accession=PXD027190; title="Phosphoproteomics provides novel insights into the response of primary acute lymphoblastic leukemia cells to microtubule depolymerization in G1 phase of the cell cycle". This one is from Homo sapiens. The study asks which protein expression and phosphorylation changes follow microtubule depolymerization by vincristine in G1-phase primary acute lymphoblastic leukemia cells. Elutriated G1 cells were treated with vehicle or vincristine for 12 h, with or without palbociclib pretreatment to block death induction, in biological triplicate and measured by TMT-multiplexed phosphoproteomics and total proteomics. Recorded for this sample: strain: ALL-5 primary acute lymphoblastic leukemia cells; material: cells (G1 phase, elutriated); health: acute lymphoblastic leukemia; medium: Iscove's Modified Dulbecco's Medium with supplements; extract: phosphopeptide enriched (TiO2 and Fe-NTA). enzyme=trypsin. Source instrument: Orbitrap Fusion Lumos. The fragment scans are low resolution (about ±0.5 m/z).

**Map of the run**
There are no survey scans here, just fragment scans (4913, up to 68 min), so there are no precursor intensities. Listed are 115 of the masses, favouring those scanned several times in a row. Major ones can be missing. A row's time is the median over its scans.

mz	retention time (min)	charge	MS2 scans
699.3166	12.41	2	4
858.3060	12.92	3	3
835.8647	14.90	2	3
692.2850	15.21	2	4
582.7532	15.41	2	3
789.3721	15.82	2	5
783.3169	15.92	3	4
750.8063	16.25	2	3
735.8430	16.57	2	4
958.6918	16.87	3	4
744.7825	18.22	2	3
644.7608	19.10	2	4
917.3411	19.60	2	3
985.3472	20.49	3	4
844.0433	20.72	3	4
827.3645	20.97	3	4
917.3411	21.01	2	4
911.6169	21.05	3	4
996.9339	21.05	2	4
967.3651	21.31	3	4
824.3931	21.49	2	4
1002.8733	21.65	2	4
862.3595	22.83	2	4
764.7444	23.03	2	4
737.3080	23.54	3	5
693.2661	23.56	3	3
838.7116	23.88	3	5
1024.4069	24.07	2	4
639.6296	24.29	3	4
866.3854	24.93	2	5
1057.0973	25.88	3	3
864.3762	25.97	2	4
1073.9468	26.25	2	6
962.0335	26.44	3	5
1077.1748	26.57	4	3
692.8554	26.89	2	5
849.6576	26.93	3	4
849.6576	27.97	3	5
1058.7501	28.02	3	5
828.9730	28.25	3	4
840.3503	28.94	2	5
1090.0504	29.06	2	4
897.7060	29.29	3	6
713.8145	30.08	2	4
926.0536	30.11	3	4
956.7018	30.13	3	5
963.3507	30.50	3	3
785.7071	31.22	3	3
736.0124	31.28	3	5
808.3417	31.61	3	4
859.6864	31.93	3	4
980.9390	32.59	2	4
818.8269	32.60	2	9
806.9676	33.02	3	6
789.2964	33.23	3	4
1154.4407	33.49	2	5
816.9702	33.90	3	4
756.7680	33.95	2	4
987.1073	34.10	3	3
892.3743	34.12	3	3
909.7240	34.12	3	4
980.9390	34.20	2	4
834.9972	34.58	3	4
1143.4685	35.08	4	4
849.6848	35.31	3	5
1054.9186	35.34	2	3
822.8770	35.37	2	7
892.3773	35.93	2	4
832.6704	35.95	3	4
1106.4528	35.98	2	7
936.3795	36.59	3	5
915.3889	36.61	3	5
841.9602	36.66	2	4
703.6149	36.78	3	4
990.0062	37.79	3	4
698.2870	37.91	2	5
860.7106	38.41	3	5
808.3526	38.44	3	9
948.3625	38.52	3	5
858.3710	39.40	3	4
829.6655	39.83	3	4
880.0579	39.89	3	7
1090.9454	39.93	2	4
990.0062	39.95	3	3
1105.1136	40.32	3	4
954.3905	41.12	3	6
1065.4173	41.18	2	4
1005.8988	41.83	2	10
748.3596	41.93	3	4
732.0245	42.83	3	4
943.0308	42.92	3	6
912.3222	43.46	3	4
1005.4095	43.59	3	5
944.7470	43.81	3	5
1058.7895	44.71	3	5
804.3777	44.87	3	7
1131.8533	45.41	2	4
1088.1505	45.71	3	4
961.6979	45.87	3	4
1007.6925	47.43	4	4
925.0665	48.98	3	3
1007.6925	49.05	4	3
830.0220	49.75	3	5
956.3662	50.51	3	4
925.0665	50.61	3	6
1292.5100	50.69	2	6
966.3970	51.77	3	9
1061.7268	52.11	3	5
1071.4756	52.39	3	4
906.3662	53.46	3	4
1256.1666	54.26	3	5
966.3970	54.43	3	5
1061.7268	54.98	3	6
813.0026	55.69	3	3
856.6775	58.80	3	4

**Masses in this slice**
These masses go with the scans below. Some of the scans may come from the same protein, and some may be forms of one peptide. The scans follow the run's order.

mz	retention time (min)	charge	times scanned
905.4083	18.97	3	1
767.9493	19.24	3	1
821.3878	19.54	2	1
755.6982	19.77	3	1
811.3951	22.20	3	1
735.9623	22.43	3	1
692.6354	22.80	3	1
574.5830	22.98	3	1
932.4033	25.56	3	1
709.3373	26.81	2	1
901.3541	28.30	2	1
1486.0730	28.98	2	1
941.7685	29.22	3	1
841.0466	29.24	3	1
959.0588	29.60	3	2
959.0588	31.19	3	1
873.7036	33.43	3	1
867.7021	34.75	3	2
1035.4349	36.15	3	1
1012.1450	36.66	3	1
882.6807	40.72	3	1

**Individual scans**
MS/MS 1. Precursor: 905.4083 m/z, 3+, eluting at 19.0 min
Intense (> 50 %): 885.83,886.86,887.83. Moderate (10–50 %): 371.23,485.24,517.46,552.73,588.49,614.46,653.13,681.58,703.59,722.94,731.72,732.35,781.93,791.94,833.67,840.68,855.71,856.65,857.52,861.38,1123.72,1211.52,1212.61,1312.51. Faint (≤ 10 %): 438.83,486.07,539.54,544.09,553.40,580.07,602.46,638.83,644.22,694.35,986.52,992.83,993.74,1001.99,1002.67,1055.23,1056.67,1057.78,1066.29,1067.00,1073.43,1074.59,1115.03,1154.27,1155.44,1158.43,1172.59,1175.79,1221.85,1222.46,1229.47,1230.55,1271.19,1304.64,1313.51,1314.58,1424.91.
Labelled peaks: y3 = 371.23 | y4 = 485.24 | y5 = 614.46 | y9 = 1073.43 | y11 = 1229.47 | y18^2+ = 992.83 | b3 = 602.46 | b7^2+ = 517.46 | b8^2+ = 552.73 | b9^2+ = 588.49 | b10 = 1304.64 | b10^2+ = 653.13 | y11-H2O = 1211.52 | y12-H3PO4 = 1312.51 | b11-H3PO4^2+ = 694.35 | b12-H3PO4^2+ = 722.94 | b17-H3PO4^2+ = 1001.99 | b18-H3PO4^2+ = 1066.29 | b19-H3PO4^2+ = 1123.72 | b21-H3PO4^2+ = 1221.85 | y8 or b16^2+ = 986.52 | y4 M+1 = 486.07 | y12-H3PO4 M+1 = 1313.51
Best candidate: (tmt)-SREQSSEAAET(ph)GVSENEENPVR (55%); alternatively (tmt)-SREQSSEAAETGVS(ph)ENEENPVR (45%)
These differ only in where the modification sits.
From: Sister chromatid cohesion protein PDS5 homolog A (PDS5A, Q29RF7)

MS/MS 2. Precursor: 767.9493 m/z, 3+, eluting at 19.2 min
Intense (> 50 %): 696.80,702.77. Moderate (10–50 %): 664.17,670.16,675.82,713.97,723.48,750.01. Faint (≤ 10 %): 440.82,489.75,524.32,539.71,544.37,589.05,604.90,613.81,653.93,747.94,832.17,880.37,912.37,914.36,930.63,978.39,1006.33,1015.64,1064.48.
Labelled peaks: b6 = 978.39 | b15^2+ = 1064.48 | y10-H3PO4^2+ = 613.81 | b6-H3PO4 = 880.37 | b6-H3PO4^2+ = 440.82 | b8-H3PO4^2+ = 589.05 | b15-H3PO4^2+ = 1015.64
Best candidate: (tmt)-DLT(ph)HSDS(ph)ESS(ph)LHM(ox)SDR (25%); alternatively (tmt)-DLT(ph)HSDS(ph)ES(ph)SLHM(ox)SDR (10%); alternatively (tmt)-DLT(ph)HSDSES(ph)S(ph)LHM(ox)SDR (10%); alternatively (tmt)-DLT(ph)HSDS(ph)ESSLHM(ox)S(ph)DR (10%)
These differ only in where the modification sits.
From: Stromal interaction molecule 1 (STIM1, Q13586), if the peptide is right

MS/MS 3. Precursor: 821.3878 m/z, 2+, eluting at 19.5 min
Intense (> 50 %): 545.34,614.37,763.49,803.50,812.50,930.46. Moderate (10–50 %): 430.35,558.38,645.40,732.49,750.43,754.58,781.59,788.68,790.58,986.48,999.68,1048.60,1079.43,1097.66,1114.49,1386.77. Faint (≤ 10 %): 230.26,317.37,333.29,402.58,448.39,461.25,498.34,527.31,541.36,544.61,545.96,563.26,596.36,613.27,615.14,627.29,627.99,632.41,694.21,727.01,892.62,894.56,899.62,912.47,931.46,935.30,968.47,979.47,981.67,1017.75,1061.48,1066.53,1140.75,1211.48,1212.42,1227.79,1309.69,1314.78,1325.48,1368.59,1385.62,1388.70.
Labelled peaks: y3 = 333.29 | y5 = 461.25 | y6 = 558.38 | y7 = 645.40 | y8 = 732.49 | y10 = 930.46 | y11 = 1097.66 | b1 = 317.37 | b2 = 430.35 | b3 = 545.34 | b11 = 1309.69 | y6-NH3 = 541.36 | y7-H2O = 627.29 | y10-H2O = 912.47 | y11-H3PO4 = 999.68 | y11-H2O = 1079.43 | y12-H3PO4 = 1114.49 | y13-H3PO4 = 1227.79 | b3-H2O = 527.31 | b4-H3PO4 = 614.37 | b6-H2O = 892.62 | b7-H3PO4 = 899.62 | b7-H2O = 979.47 | b8-H3PO4 = 986.48 | b8-H2O = 1066.53 | b10-H3PO4 = 1140.75 | b11-H3PO4 = 1211.48 | y10 M+1 = 931.46
Best candidate: (tmt)-SLDS(ph)PTSSPGAGTR (99%)
From: GEM-interacting protein (GMIP, Q9P107)

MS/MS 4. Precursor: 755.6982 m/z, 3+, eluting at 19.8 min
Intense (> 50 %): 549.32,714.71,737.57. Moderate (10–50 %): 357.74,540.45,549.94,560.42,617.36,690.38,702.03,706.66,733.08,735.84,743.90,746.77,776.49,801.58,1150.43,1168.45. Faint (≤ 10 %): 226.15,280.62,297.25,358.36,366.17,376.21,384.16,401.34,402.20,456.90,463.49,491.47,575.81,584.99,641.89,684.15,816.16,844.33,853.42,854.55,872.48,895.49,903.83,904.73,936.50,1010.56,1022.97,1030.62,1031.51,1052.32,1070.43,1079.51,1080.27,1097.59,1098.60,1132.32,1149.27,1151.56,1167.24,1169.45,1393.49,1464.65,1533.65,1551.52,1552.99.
Labelled peaks: y1 = 376.21 | y2 = 463.49 | y3 = 560.42 | y4 = 617.36 | y5 = 714.71 | y5^2+ = 357.74 | y6 = 801.58 | y6^2+ = 401.34 | y7 = 872.48 | y9^2+ = 549.32 | b6 = 895.49 | b7 = 1010.56 | b11 = 1393.49 | b12 = 1464.65 | b12^2+ = 733.08 | b13 = 1551.52 | b13^2+ = 776.49 | y9-H2O^2+ = 540.45 | b9-H3PO4 = 1070.43 | b9-H2O = 1150.43 | b12-H3PO4^2+ = 684.15 | b13-H2O = 1533.65 | b15-H2O^2+ = 844.33 | b9 or y10 = 1168.45 | b9-H2O M+1 = 1151.56
Best candidate: (tmt)-SQGS(ph)PEDSAPQASPGPSK(tmt) (90%); alternatively (tmt)-S(ph)QGSPEDSAPQASPGPSK(tmt) (5%)
These differ only in where the modification sits.
From: GEM-interacting protein (GMIP, Q9P107)

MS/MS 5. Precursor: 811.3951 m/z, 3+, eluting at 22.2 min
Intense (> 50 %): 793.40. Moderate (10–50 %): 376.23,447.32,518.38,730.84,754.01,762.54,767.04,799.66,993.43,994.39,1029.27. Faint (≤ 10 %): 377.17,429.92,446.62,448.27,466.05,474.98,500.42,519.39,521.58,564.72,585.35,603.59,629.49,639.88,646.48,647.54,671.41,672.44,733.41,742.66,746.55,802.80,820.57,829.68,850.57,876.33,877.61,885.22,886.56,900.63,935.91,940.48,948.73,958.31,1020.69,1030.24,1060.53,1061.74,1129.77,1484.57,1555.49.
Labelled peaks: y1 = 376.23 | y2 = 447.32 | y3 = 518.38 | y4 = 646.48 | y5 = 733.41 | y6 = 820.57 | y7 = 877.61 | y8 = 948.73 | b4 = 671.41 | b7 = 886.56 | b12 = 1484.57 | b15^2+ = 850.57 | b17^2+ = 958.31 | b18^2+ = 993.43 | b19^2+ = 1029.27 | y1 M+1 = 377.17 | y2 M+1 = 448.27 | y3 M+1 = 519.39 | y4 M+1 = 647.54
Best candidate: (tmt)-LEQASGASSS(ph)QEAGSSQAAK(tmt) (45%); alternatively (tmt)-LEQASGAS(ph)SSQEAGSSQAAK(tmt) (25%); alternatively (tmt)-LEQASGASS(ph)SQEAGSSQAAK(tmt) (20%); alternatively (tmt)-LEQAS(ph)GASSSQEAGSSQAAK(tmt) (5%)
These differ only in where the modification sits.
From: tRNA-splicing endonuclease subunit Sen34 (TSEN34, Q9BSV6)

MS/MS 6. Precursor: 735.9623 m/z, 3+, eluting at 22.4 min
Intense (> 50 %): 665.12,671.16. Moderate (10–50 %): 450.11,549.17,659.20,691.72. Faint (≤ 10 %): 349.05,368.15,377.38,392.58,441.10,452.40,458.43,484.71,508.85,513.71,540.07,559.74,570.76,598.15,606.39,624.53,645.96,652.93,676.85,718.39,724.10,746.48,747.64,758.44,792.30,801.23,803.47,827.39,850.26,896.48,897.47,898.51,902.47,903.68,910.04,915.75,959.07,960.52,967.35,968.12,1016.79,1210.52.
Labelled peaks: b6 = 898.51 | b6^2+ = 450.11 | b14^2+ = 959.07 | y7-H3PO4 = 827.39 | y10-H3PO4 = 1210.52 | b12-H3PO4^2+ = 801.23 | b14-H3PO4^2+ = 910.04 | b8-H2O^2+ or b8-NH3^2+ = 549.17
Best candidate: (tmt)-DLTHSDSES(ph)S(ph)LHMSDR (45%); alternatively (tmt)-DLTHSDS(ph)ESS(ph)LHMSDR (30%); alternatively (tmt)-DLTHSDS(ph)ES(ph)SLHMSDR (10%)
These differ only in where the modification sits.
From: Stromal interaction molecule 1 (STIM1, Q13586)

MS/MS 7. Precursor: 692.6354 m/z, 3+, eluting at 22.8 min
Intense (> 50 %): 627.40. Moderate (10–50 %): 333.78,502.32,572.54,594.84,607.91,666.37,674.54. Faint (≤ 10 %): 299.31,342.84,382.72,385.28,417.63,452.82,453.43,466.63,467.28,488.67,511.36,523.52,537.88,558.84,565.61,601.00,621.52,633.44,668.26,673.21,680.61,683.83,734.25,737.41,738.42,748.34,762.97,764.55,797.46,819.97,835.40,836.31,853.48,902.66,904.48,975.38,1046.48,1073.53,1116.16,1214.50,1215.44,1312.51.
Labelled peaks: y3 = 385.28 | y7 = 835.40 | y12 = 1312.51 | b5 = 764.55 | b7^2+ = 466.63 | b12^2+ = 734.25 | y5-H3PO4 = 511.36 | y7-H3PO4 = 737.41 | y8-H3PO4 = 904.48 | y8-H3PO4^2+ = 452.82 | y9-H3PO4 = 975.38 | y10-H3PO4 = 1046.48 | y12-H3PO4 = 1214.50 | y12-H3PO4^2+ = 607.91 | b5-H3PO4 = 666.37 | b5-H3PO4^2+ = 333.78 | b14-H3PO4^2+ = 797.46 | b16-H3PO4^2+ = 902.66 | b10-H3PO4^2+ or y10^2+ = 572.54 | y7 M+1 = 836.31
Best candidate: (tmt)-GRGPS(ph)PAAAS(ph)PEGS(ph)PLR (95%)
From: GEM-interacting protein (GMIP, Q9P107)

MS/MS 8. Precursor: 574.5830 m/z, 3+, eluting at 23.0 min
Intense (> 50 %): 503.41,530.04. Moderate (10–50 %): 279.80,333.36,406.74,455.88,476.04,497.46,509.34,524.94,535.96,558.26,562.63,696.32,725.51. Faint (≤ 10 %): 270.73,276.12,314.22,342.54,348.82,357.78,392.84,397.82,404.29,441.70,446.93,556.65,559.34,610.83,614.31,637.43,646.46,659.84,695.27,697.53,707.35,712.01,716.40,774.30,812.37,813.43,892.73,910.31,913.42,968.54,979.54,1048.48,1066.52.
Relative to scan 3, the neutral mass is about 79.97 Da heavier. The peaks in common include scan 3's y3 and y6. Shifted by that mass: that scan's y8 to 812.37.
Labelled peaks: y3 = 333.36 | y4 = 404.29 | y6 = 558.26 | y6^2+ = 279.80 | y8 = 812.37 | y8^2+ = 406.74 | y9 = 913.42 | b6 = 910.31 | b6^2+ = 455.88 | b10^2+ = 659.84 | y7-H3PO4^2+ = 314.22 | y8-H3PO4^2+ = 357.78 | y8-H2O^2+ = 397.82 | b4-H3PO4 = 614.31 | b7-H2O = 979.54 | b8-H3PO4 = 1066.52 | b10-H3PO4^2+ = 610.83 | b11-H3PO4^2+ = 646.46 | y7 or b13-H3PO4^2+ = 725.51 | y6 M+1 = 559.34 | y8 M+1 = 813.43
Best candidate: (tmt)-SLDS(ph)PTSS(ph)PGAGTR (65%); alternatively (tmt)-S(ph)LDSPTSS(ph)PGAGTR (30%)
These differ only in where the modification sits.
From: GEM-interacting protein (GMIP, Q9P107)

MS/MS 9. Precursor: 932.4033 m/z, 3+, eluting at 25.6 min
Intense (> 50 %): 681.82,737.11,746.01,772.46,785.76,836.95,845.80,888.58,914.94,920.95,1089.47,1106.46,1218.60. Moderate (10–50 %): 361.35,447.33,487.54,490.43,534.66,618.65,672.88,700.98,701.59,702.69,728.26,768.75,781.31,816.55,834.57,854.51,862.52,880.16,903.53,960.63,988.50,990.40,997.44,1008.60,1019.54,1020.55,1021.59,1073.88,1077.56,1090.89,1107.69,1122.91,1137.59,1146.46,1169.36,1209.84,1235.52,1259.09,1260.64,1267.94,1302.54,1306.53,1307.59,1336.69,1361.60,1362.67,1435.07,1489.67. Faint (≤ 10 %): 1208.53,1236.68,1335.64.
Labelled peaks: y3 = 361.35 | y4 = 490.43 | y8 = 1019.54 | y9 = 1106.46 | y10 = 1235.52 | y11 = 1306.53 | y14^2+ = 768.75 | y19^2+ = 990.40 | b3 = 487.54 | b5 = 702.69 | b6 = 816.55 | b7 = 903.53 | b8 = 960.63 | b11 = 1260.64 | b12 = 1361.60 | b14 = 1489.67 | b15^2+ = 781.31 | b16^2+ = 845.80 | b23^2+ = 1267.94 | y7-H3PO4 = 834.57 | y9-H3PO4 = 1008.60 | y10-H3PO4 = 1137.59 | y11-H3PO4 = 1208.53 | y13-H3PO4 = 1336.69 | b13-H2O^2+ = 700.98 | b17-H2O^2+ = 880.16 | b22-H3PO4^2+ = 1169.36 | y10^2+ or y5 = 618.65 | b20^2+ or b9 = 1089.47 | y8 M+1 = 1020.55 | y10 M+1 = 1236.68 | y11 M+1 = 1307.59 | b12 M+1 = 1362.67
Best candidate: (tmt)-AADSQNSGEGNTGAAESSFS(ph)QEVSR (75%); alternatively (tmt)-AADSQNSGEGNTGAAESS(ph)FSQEVSR (10%); alternatively (tmt)-AADSQNSGEGNTGAAESSFSQEVS(ph)R (10%)
These differ only in where the modification sits.
From: Nucleoprotein TPR (TPR, P12270)

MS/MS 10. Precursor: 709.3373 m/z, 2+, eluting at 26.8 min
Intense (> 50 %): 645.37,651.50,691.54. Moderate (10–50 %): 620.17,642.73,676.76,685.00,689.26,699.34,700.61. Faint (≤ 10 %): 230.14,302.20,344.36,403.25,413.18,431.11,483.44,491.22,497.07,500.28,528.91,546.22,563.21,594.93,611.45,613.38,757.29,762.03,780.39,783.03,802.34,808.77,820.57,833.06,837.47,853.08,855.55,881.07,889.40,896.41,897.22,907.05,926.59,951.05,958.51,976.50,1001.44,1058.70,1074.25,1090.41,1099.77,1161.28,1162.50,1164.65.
Labelled peaks: y5 = 563.21 | y6 = 620.17 | y8 = 820.57 | b1 = 344.36 | b2 = 431.11 | y7-H2O = 689.26 | y9-H3PO4 = 889.40 | y10-H3PO4 = 976.50 | b3-H3PO4 = 500.28 | b4-H3PO4 = 613.38 | b5-H2O = 780.39 | b6-H3PO4 = 757.29 | b8-H3PO4 = 1001.44 | a2 = 403.25 | p-H2O^2+ = 700.61
Best candidate: (tmt)-NSS(ph)ISGPFGSR (85%); alternatively (tmt)-NS(ph)SISGPFGSR (10%); alternatively (tmt)-NSSIS(ph)GPFGSR (5%)
These differ only in where the modification sits.
From: Periodic tryptophan protein 1 homolog (PWP1, Q13610)

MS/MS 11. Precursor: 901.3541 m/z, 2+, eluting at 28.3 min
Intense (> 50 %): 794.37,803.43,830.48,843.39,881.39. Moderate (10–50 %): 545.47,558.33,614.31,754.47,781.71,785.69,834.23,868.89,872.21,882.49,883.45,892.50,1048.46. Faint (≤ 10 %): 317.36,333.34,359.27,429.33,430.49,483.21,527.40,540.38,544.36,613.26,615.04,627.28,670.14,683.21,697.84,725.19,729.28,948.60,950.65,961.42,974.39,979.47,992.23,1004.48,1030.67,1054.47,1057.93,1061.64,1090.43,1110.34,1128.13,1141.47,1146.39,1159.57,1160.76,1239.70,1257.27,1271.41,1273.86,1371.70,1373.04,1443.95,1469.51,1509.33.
Relative to scan 3, the neutral mass is about 159.93 Da heavier. The peaks in common include that scan's b2, b3, y3 and y6. Moved by the same mass: that scan's b11 to 1469.51, y10 to 1090.43, y11 to 1257.27.
Labelled peaks: y3 = 333.34 | y6 = 558.33 | y7 = 725.19 | y10 = 1090.43 | y11 = 1257.27 | b2 = 430.49 | b3 = 545.47 | b11 = 1469.51 | y6-H2O = 540.38 | y7-H3PO4 = 627.28 | y8-H3PO4 = 794.37 | y11-H3PO4 = 1159.57 | b4-H3PO4 = 614.31 | b7-H3PO4 = 979.47 | b8-H3PO4 = 1146.39 | b11-H3PO4 = 1371.70 | y11-H3PO4 M+1 = 1160.76
Best candidate: (tmt)-SLDS(ph)PTS(ph)S(ph)PGAGTR (50%); alternatively (tmt)-SLDS(ph)PT(ph)SS(ph)PGAGTR (45%)
These differ only in where the modification sits.
From: GEM-interacting protein (GMIP, Q9P107)

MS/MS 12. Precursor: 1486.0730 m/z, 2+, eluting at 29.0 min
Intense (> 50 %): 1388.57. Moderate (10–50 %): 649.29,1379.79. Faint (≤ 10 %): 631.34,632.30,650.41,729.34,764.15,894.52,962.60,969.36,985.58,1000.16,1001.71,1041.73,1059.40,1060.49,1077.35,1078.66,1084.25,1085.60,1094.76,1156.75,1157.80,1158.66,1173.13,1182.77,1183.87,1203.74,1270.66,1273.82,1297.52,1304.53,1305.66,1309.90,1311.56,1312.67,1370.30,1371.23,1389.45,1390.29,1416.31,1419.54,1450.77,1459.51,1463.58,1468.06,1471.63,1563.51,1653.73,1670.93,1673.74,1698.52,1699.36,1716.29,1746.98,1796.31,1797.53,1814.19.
Labelled peaks: y6 = 649.29 | y10 = 1077.35 | b4 = 729.34 | y10-H2O = 1059.40 | y13-H3PO4 = 1304.53 | b8-H3PO4 = 969.36 | b12-H3PO4 = 1471.63 | b13-NH3 = 1653.73 | y6 M+1 = 650.41
Best candidate: (tmt)-LQEEGGGS(ph)DEEETGS(ph)PSEDGMQSAR (70%); alternatively (tmt)-LQEEGGGS(ph)DEEETGSPS(ph)EDGMQSAR (15%)
These differ only in where the modification sits.
From: Periodic tryptophan protein 1 homolog (PWP1, Q13610)

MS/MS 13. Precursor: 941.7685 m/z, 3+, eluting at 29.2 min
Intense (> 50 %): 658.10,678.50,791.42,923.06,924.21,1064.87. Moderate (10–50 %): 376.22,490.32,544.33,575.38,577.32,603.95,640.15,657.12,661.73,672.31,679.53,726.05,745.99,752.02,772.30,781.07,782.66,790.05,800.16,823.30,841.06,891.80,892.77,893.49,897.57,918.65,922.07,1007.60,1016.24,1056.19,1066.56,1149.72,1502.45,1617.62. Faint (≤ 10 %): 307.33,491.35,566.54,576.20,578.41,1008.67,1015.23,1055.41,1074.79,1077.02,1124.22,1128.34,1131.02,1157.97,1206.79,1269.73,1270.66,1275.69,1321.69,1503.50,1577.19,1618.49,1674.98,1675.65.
Labelled peaks: y1 = 376.22 | y2 = 490.32 | y3 = 577.32 | y4 = 678.50 | y5 = 791.42 | y6 = 892.77 | y8 = 1149.72 | y8^2+ = 575.38 | y9 = 1206.79 | y9^2+ = 603.95 | y10 = 1321.69 | y10^2+ = 661.73 | y11^2+ = 726.05 | b3 = 544.33 | b4 = 672.31 | b10 = 1502.45 | b10^2+ = 752.02 | b11 = 1617.62 | b17^2+ = 1124.22 | b9-H3PO4 = 1275.69 | b11-H2O^2+ = 800.16 | y2 M+1 = 491.35 | y3 M+1 = 578.41 | y4 M+1 = 679.53 | b10 M+1 = 1503.50 | b11 M+1 = 1618.49
Best candidate: (tmt)-NSIQNQES(ph)YEDGPC(cam)TITSNK(tmt) (80%); alternatively (tmt)-NSIQNQESY(ph)EDGPC(cam)TITSNK(tmt) (15%)
These differ only in where the modification sits.
From: Trafficking protein particle complex subunit 8 (TRAPPC8, Q9Y2L5)

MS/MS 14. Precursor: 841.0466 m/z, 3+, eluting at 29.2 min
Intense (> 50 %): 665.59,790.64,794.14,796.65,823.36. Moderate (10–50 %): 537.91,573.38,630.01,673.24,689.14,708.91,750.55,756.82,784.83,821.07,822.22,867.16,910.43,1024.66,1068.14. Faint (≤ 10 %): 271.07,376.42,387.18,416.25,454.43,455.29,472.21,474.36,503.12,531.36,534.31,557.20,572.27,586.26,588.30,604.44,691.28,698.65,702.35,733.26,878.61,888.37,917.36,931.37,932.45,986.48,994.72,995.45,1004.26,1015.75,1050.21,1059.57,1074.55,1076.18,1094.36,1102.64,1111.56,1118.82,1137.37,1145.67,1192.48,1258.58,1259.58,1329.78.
Labelled peaks: y3 = 387.18 | y5 = 588.30 | y6 = 702.35 | y9 = 917.36 | y10 = 1004.26 | y12 = 1192.48 | b2 = 416.25 | b4 = 604.44 | b10 = 1074.55 | b10^2+ = 537.91 | b11 = 1145.67 | b11^2+ = 573.38 | b12 = 1258.58 | b12^2+ = 630.01 | b13 = 1329.78 | b13^2+ = 665.59 | b14^2+ = 708.91 | b18^2+ = 867.16 | b19^2+ = 910.43 | b21^2+ = 1024.66 | b22^2+ = 1068.14 | b23^2+ = 1111.56 | y12-H3PO4 = 1094.36 | b4-H2O = 586.26 | b5-H2O = 673.24 | b15-H2O^2+ = 750.55 | b16-H2O^2+ = 794.14 | b23-H2O^2+ = 1102.64 | b12 M+1 = 1259.58
Best candidate: (tmt)-SVSTSSPAGAAIASTSGASNNSSS(ph)N (65%); alternatively (tmt)-SVSTSSPAGAAIASTSGASNNSS(ph)SN (20%)
These differ only in where the modification sits.
From: Serine/threonine-protein kinase tousled-like 2 (TLK2, Q86UE8)

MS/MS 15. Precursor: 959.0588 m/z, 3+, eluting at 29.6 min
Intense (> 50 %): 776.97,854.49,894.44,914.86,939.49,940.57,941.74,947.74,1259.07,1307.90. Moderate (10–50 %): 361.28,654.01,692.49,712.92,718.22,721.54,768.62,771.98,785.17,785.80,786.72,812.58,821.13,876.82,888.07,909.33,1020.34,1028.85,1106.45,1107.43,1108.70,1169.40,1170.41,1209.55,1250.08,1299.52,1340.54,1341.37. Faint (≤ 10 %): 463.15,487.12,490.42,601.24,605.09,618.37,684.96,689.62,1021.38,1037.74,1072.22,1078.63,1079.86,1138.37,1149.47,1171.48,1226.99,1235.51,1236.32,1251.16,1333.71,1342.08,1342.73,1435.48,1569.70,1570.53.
Labelled peaks: y3 = 361.28 | y4 = 490.42 | y8 = 939.49 | y9 = 1106.45 | y10 = 1235.51 | y12^2+ = 689.62 | y13^2+ = 718.22 | y14^2+ = 768.62 | b3 = 487.12 | b9 = 1169.40 | b11 = 1340.54 | b12^2+ = 721.54 | b14 = 1569.70 | b14^2+ = 785.80 | b15^2+ = 821.13 | b23^2+ = 1307.90 | y5-NH3 = 601.24 | y11-H3PO4^2+ = 605.09 | y19-H3PO4^2+ = 941.74 | b15-H3PO4^2+ = 771.98 | b24-H2O^2+ = 1342.08 | y11^2+ or b4 = 654.01 | b9 M+1 = 1170.41 | b11 M+1 = 1341.37 | b14 M+1 = 1570.53
Best candidate: (tmt)-AADS(ph)QNSGEGNTGAAES(ph)SFSQEVSR (25%); alternatively (tmt)-AADS(ph)QNSGEGNTGAAESS(ph)FSQEVSR (20%); alternatively (tmt)-AADSQNS(ph)GEGNTGAAES(ph)SFSQEVSR (15%); alternatively (tmt)-AADS(ph)QNSGEGNTGAAESSFS(ph)QEVSR (10%)
These differ only in where the modification sits.
From: Nucleoprotein TPR (TPR, P12270), if the peptide is right

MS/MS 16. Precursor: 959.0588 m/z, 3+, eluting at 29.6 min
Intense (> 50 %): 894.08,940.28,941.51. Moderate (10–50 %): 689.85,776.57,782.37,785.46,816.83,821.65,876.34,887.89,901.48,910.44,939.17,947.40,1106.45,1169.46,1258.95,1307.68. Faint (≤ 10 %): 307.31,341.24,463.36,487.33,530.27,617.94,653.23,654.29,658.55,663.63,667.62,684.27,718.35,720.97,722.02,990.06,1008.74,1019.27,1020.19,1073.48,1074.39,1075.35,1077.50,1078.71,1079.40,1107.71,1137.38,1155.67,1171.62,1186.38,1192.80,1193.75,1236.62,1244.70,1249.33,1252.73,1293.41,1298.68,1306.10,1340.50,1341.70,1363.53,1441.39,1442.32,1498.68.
Labelled peaks: y8 = 1019.27 | y9 = 1106.45 | y23^2+ = 1252.73 | b3 = 487.33 | b4 = 654.29 | b5 = 782.37 | b9 = 1169.46 | b11 = 1340.50 | b12 = 1441.39 | b13 = 1498.68 | b14^2+ = 785.46 | b23^2+ = 1307.68 | y10-H3PO4 = 1137.38 | b5-H3PO4 = 684.27 | b16-H2O^2+ = 876.34 | b23-H3PO4^2+ = 1258.95 | b23-H2O^2+ = 1298.68 | b12^2+ or b20-H3PO4^3+ = 720.97 | y15-H3PO4^2+ or b14-H2O^2+ = 776.57 | y15-NH3^2+ or y15-H2O^2+ = 816.83 | b12 M+1 = 1442.32
Best candidate: (tmt)-AADS(ph)QNSGEGNTGAAESS(ph)FSQEVSR (35%); alternatively (tmt)-AADS(ph)QNSGEGNTGAAESSFS(ph)QEVSR (30%); alternatively (tmt)-AADS(ph)QNSGEGNTGAAES(ph)SFSQEVSR (10%); alternatively (tmt)-AADS(ph)QNSGEGNTGAAESSFSQEVS(ph)R (5%)
These differ only in where the modification sits.
From: Nucleoprotein TPR (TPR, P12270)

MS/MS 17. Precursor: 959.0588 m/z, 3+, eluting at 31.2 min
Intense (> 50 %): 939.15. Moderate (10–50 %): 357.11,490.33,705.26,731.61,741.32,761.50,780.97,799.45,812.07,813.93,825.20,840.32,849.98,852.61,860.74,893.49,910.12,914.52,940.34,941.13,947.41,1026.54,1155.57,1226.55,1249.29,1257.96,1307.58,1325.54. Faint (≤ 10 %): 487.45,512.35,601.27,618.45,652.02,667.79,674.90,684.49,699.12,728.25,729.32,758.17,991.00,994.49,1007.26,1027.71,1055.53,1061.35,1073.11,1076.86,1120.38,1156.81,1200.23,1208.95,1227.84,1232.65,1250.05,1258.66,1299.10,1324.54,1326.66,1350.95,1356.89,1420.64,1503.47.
Labelled peaks: y4 = 490.33 | y5 = 618.45 | y6 = 705.26 | y8 = 939.15 | y9 = 1026.54 | y10 = 1155.57 | y11 = 1226.55 | y14^2+ = 728.25 | y16^2+ = 813.93 | b3 = 487.45 | b8 = 1120.38 | b11 = 1420.64 | b12^2+ = 761.50 | b14^2+ = 825.20 | b15^2+ = 860.74 | b22^2+ = 1257.96 | b23^2+ = 1307.58 | b24^2+ = 1350.95 | y5-NH3 = 601.27 | b5-H3PO4 = 684.49 | b12-H2O = 1503.47 | b13-H2O^2+ = 780.97 | b15-H3PO4^2+ = 812.07 | b19-H2O^2+ = 1076.86 | b22-H3PO4^2+ = 1208.95 | b9 or b22-H2O^2+ = 1249.29 | y8 M+1 = 940.34 | y9 M+1 = 1027.71
Best candidate: (tmt)-AADS(ph)QNS(ph)GEGNTGAAESSFSQEVSR (98%)
From: Nucleoprotein TPR (TPR, P12270)

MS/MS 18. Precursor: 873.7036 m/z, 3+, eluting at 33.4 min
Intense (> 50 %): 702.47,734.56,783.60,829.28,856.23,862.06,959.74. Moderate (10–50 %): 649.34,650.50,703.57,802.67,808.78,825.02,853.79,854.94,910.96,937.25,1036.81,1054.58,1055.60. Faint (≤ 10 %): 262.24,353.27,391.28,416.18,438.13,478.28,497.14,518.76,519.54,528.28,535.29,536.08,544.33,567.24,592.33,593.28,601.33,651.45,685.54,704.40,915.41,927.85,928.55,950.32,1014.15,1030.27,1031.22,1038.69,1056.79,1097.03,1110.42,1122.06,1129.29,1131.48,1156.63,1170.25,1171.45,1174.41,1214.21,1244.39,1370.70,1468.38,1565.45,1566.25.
Labelled peaks: y2 = 262.24 | y3 = 391.28 | y4 = 478.28 | y5 = 535.29 | y6 = 592.33 | y7 = 649.34 | y9 = 915.41 | y15 = 1565.45 | y15^2+ = 783.60 | y18^2+ = 910.96 | y19^2+ = 959.74 | y21^2+ = 1038.69 | b1 = 416.18 | b2 = 544.33 | b3 = 601.33 | b4 = 702.47 | b8 = 1054.58 | y16-H2O^2+ = 825.02 | y18-H3PO4^2+ = 862.06 | y19-H2O^2+ = 950.32 | b16-H3PO4^2+ = 937.25 | y15-H3PO4^2+ or y14^2+ = 734.56 | b15-H2O^2+ or b15-NH3^2+ = 927.85 | y6 M+1 = 593.28 | y7 M+1 = 650.50 | b4 M+1 = 703.57 | b8 M+1 = 1055.60 | y15 M+1 = 1566.25
Best candidate: (tmt)-WQGTPGPTPGS(ph)DVDS(ph)VGGGSESR (70%); alternatively (tmt)-WQGTPGPT(ph)PGSDVDS(ph)VGGGSESR (25%)
These differ only in where the modification sits.
From: GEM-interacting protein (GMIP, Q9P107)

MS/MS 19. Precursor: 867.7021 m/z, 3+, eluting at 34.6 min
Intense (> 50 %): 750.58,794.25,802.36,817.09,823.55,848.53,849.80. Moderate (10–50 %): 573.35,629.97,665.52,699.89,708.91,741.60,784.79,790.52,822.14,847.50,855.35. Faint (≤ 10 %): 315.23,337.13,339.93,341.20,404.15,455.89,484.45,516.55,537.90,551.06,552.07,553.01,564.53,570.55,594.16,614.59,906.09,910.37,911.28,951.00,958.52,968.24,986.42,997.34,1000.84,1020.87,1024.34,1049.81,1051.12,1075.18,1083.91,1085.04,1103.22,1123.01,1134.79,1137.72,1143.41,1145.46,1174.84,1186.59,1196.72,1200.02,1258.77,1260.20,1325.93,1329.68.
Labelled peaks: none
Best candidate: not identified

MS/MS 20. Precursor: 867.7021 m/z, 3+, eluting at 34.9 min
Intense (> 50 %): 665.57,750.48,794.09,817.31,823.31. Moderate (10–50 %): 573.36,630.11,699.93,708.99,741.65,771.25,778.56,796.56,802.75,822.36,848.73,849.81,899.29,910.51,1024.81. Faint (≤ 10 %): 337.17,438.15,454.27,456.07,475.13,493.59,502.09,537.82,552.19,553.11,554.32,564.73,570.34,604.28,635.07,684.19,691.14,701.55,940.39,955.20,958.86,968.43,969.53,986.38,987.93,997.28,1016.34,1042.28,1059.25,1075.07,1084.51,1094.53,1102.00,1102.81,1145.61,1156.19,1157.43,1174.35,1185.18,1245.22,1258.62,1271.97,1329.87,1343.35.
Labelled peaks: y8 = 940.39 | y9 = 997.28 | y10 = 1084.51 | y13 = 1343.35 | b4 = 604.28 | b6 = 778.56 | b11 = 1145.61 | b11^2+ = 573.36 | b12 = 1258.62 | b12^2+ = 630.11 | b13 = 1329.87 | b13^2+ = 665.57 | b14^2+ = 708.99 | b16^2+ = 802.75 | b19^2+ = 910.51 | b21^2+ = 1024.81 | y4-H3PO4 = 456.07 | y5-H3PO4 = 570.34 | y6-H3PO4 = 684.19 | y7-H3PO4 = 771.25 | y9-H3PO4 = 899.29 | y10-H3PO4 = 986.38 | y12-H3PO4 = 1174.35 | b14-H2O^2+ = 699.93 | b16-H2O^2+ = 794.09 | b17-H2O^2+ = 822.36 | b22-H3PO4^2+ = 1059.25 | b23-H3PO4^2+ = 1102.81 | b15-H2O^2+ or a6 = 750.48
Best candidate: (tmt)-SVSTSSPAGAAIASTSGASNNS(ph)SS(ph)N (40%); alternatively (tmt)-SVSTSSPAGAAIASTSGASNNS(ph)S(ph)SN (25%); alternatively (tmt)-SVSTSSPAGAAIASTSGASNNSS(ph)S(ph)N (25%)
These differ only in where the modification sits.
From: Serine/threonine-protein kinase tousled-like 2 (TLK2, Q86UE8)

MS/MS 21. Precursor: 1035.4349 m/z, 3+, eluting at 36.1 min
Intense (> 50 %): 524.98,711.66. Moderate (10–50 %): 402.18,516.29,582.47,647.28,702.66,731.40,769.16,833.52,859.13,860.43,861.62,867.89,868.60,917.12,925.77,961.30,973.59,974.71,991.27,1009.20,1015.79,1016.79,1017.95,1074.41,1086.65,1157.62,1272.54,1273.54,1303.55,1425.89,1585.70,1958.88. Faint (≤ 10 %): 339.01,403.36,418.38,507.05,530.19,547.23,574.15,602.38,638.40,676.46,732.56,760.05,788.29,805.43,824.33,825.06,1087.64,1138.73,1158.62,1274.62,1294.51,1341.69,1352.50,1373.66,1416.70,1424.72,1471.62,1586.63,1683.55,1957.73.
Labelled peaks: y3 = 418.38 | y4 = 547.23 | y5 = 676.46 | y5^2+ = 339.01 | y6 = 805.43 | y8^2+ = 524.98 | y9^2+ = 582.47 | y12^2+ = 769.16 | y14^2+ = 917.12 | y22^2+ = 1352.50 | b2 = 402.18 | b4 = 602.38 | b5 = 731.40 | b6 = 860.43 | b7 = 973.59 | b8 = 1086.65 | b9 = 1157.62 | b10 = 1272.54 | b13 = 1683.55 | y4-NH3 = 530.19 | y6-NH3 = 788.29 | y12-H2O^2+ = 760.05 | y13-H2O^2+ = 824.33 | y14-H3PO4^2+ = 867.89 | y15-H3PO4^2+ = 925.77 | y16-H3PO4^2+ = 961.30 | y18-H3PO4^2+ = 1074.41 | y19-H3PO4^2+ = 1138.73 | y22-H3PO4^2+ = 1303.55 | b11-H3PO4 = 1341.69 | b13-H3PO4 = 1585.70 | b16-H3PO4 = 1958.88 | b23-H3PO4^2+ = 1416.70 | y17^3+ or y11^2+ = 711.66 | y13^2+ or b13-H2O^2+ = 833.52 | b5 M+1 = 732.56 | b6 M+1 = 861.62 | b8 M+1 = 1087.64 | b9 M+1 = 1158.62 | b10 M+1 = 1273.54 | b13-H3PO4 M+1 = 1586.63
Best candidate: (tmt)-GDSIEEILADS(ph)EDEEDNEEEERSR (99%)
From: RRP12-like protein (RRP12, Q5JTH9)

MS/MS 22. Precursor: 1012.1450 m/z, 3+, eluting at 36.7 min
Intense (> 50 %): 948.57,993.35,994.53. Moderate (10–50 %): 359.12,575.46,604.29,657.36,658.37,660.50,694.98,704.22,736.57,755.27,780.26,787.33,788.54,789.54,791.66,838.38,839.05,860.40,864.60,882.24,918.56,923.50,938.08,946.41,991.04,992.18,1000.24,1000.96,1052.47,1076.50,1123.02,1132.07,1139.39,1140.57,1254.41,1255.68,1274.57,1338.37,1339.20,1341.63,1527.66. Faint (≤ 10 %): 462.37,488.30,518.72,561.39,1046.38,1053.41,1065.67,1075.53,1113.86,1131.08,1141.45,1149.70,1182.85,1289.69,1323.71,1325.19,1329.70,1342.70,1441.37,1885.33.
Labelled peaks: y3 = 359.12 | y4 = 488.30 | y9 = 1052.47 | y10 = 1139.39 | y11 = 1254.41 | y12 = 1341.63 | y14 = 1527.66 | y22^2+ = 1140.57 | y25^2+ = 1325.19 | b4 = 755.27 | b6 = 923.50 | b6^2+ = 462.37 | b7^2+ = 518.72 | b8 = 1149.70 | b8^2+ = 575.46 | b9^2+ = 604.29 | b10^2+ = 660.50 | b16^2+ = 948.57 | b17^2+ = 992.18 | b19^2+ = 1123.02 | b22^2+ = 1274.57 | y12-H2O = 1323.71 | y19-H2O^2+ = 991.04 | b4-H3PO4 = 657.36 | b14-H2O^2+ = 838.38 | b15-H2O^2+ = 882.24 | b23-H3PO4^2+ = 1289.69 | b23-H2O^2+ = 1329.70 | y6 or b11^2+ = 704.22 | y19^2+ or b18-H3PO4^2+ = 1000.24 | b24-H3PO4^2+ or b23^2+ = 1338.37 | b4-H3PO4 M+1 = 658.37 | y9 M+1 = 1053.41 | y12 M+1 = 1342.70
Best candidate: (tmt)-RS(ph)SDPALIGLSTSVSDSNFSSEEPSR (65%); alternatively (tmt)-RSS(ph)DPALIGLSTSVSDSNFSSEEPSR (35%)
These differ only in where the modification sits.
From: Partitioning defective 3 homolog (PARD3, Q8TEW0)

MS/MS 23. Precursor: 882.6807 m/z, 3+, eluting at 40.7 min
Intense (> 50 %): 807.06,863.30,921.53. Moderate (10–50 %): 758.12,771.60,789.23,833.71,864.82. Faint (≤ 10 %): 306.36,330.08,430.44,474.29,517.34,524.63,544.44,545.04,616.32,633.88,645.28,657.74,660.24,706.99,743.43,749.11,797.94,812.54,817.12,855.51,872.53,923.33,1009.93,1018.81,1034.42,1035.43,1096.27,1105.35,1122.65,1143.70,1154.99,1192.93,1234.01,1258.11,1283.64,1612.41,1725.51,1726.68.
Labelled peaks: y7 = 921.53 | y8 = 1034.42 | y9 = 1105.35 | b2 = 430.44 | b3 = 517.34 | b5 = 743.43 | b9 = 1283.64 | b10^2+ = 706.99 | b11^2+ = 771.60 | b12 = 1612.41 | b12^2+ = 807.06 | b13 = 1725.51 | b13^2+ = 863.30 | b6-H3PO4 = 812.54 | b10-H3PO4^2+ = 657.74 | b12-H3PO4^2+ = 758.12 | b12-H2O^2+ = 797.94 | y8 M+1 = 1035.43 | b13 M+1 = 1726.68
Best candidate: (tmt)-EASPES(ph)EDEEEALPC(cam)TDWEN (80%); alternatively (tmt)-EAS(ph)PESEDEEEALPC(cam)TDWEN (10%)
These differ only in where the modification sits.
From: Junction-mediating and -regulatory protein (JMY, Q8N9B5)

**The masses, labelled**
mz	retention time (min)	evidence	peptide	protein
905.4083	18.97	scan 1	(tmt)-SREQSSEAAET(ph)GVSENEENPVR (site uncertain)	PDS5A
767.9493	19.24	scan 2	(tmt)-DLT(ph)HSDS(ph)ESS(ph)LHM(ox)SDR (only a guess)	STIM1, if the peptide is right
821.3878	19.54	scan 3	(tmt)-SLDS(ph)PTSSPGAGTR	GMIP
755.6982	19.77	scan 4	(tmt)-SQGS(ph)PEDSAPQASPGPSK(tmt) (site uncertain)	GMIP
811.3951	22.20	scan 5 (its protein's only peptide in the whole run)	(tmt)-LEQASGASSS(ph)QEAGSSQAAK(tmt) (site uncertain)	TSEN34 (rests on one peptide)
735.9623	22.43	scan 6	(tmt)-DLTHSDSES(ph)S(ph)LHMSDR (site uncertain)	STIM1
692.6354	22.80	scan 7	(tmt)-GRGPS(ph)PAAAS(ph)PEGS(ph)PLR	GMIP
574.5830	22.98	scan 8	(tmt)-SLDS(ph)PTSS(ph)PGAGTR (site uncertain)	GMIP
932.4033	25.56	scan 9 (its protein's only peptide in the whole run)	(tmt)-AADSQNSGEGNTGAAESSFS(ph)QEVSR (site uncertain)	TPR (rests on one peptide)
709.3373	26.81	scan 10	(tmt)-NSS(ph)ISGPFGSR (site uncertain)	PWP1
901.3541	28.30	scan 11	(tmt)-SLDS(ph)PTS(ph)S(ph)PGAGTR (site uncertain)	GMIP
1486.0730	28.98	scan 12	(tmt)-LQEEGGGS(ph)DEEETGS(ph)PSEDGMQSAR (site uncertain)	PWP1
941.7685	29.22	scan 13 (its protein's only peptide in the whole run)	(tmt)-NSIQNQES(ph)YEDGPC(cam)TITSNK(tmt) (site uncertain)	TRAPPC8 (rests on one peptide)
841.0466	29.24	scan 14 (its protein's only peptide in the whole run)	(tmt)-SVSTSSPAGAAIASTSGASNNSSS(ph)N (site uncertain)	TLK2 (rests on one peptide)
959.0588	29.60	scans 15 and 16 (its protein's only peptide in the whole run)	(tmt)-AADS(ph)QNSGEGNTGAAESS(ph)FSQEVSR (site uncertain)	TPR (rests on one peptide)
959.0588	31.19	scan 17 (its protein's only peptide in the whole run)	(tmt)-AADS(ph)QNS(ph)GEGNTGAAESSFSQEVSR	TPR (rests on one peptide)
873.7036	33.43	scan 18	(tmt)-WQGTPGPTPGS(ph)DVDS(ph)VGGGSESR (site uncertain)	GMIP
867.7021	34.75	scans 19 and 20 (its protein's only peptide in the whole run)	(tmt)-SVSTSSPAGAAIASTSGASNNS(ph)SS(ph)N (site uncertain)	TLK2 (rests on one peptide)
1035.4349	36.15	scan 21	(tmt)-GDSIEEILADS(ph)EDEEDNEEEERSR	RRP12
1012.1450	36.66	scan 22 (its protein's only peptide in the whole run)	(tmt)-RS(ph)SDPALIGLSTSVSDSNFSSEEPSR (site uncertain)	PARD3 (rests on one peptide)
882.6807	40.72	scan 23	(tmt)-EASPES(ph)EDEEEALPC(cam)TDWEN (site uncertain)	JMY

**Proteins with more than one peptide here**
- Scans 3, 4, 7, 8, 11 and 18: 4 peptides of GEM-interacting protein (GMIP, Q9P107). These scans cover residues 231-248, 411-447 and 910-926 of its 970 residues.
- Scans 10 and 12: 2 peptides of Periodic tryptophan protein 1 homolog (PWP1, Q13610). These scans cover residues 43-67 and 483-493 of its 501 residues.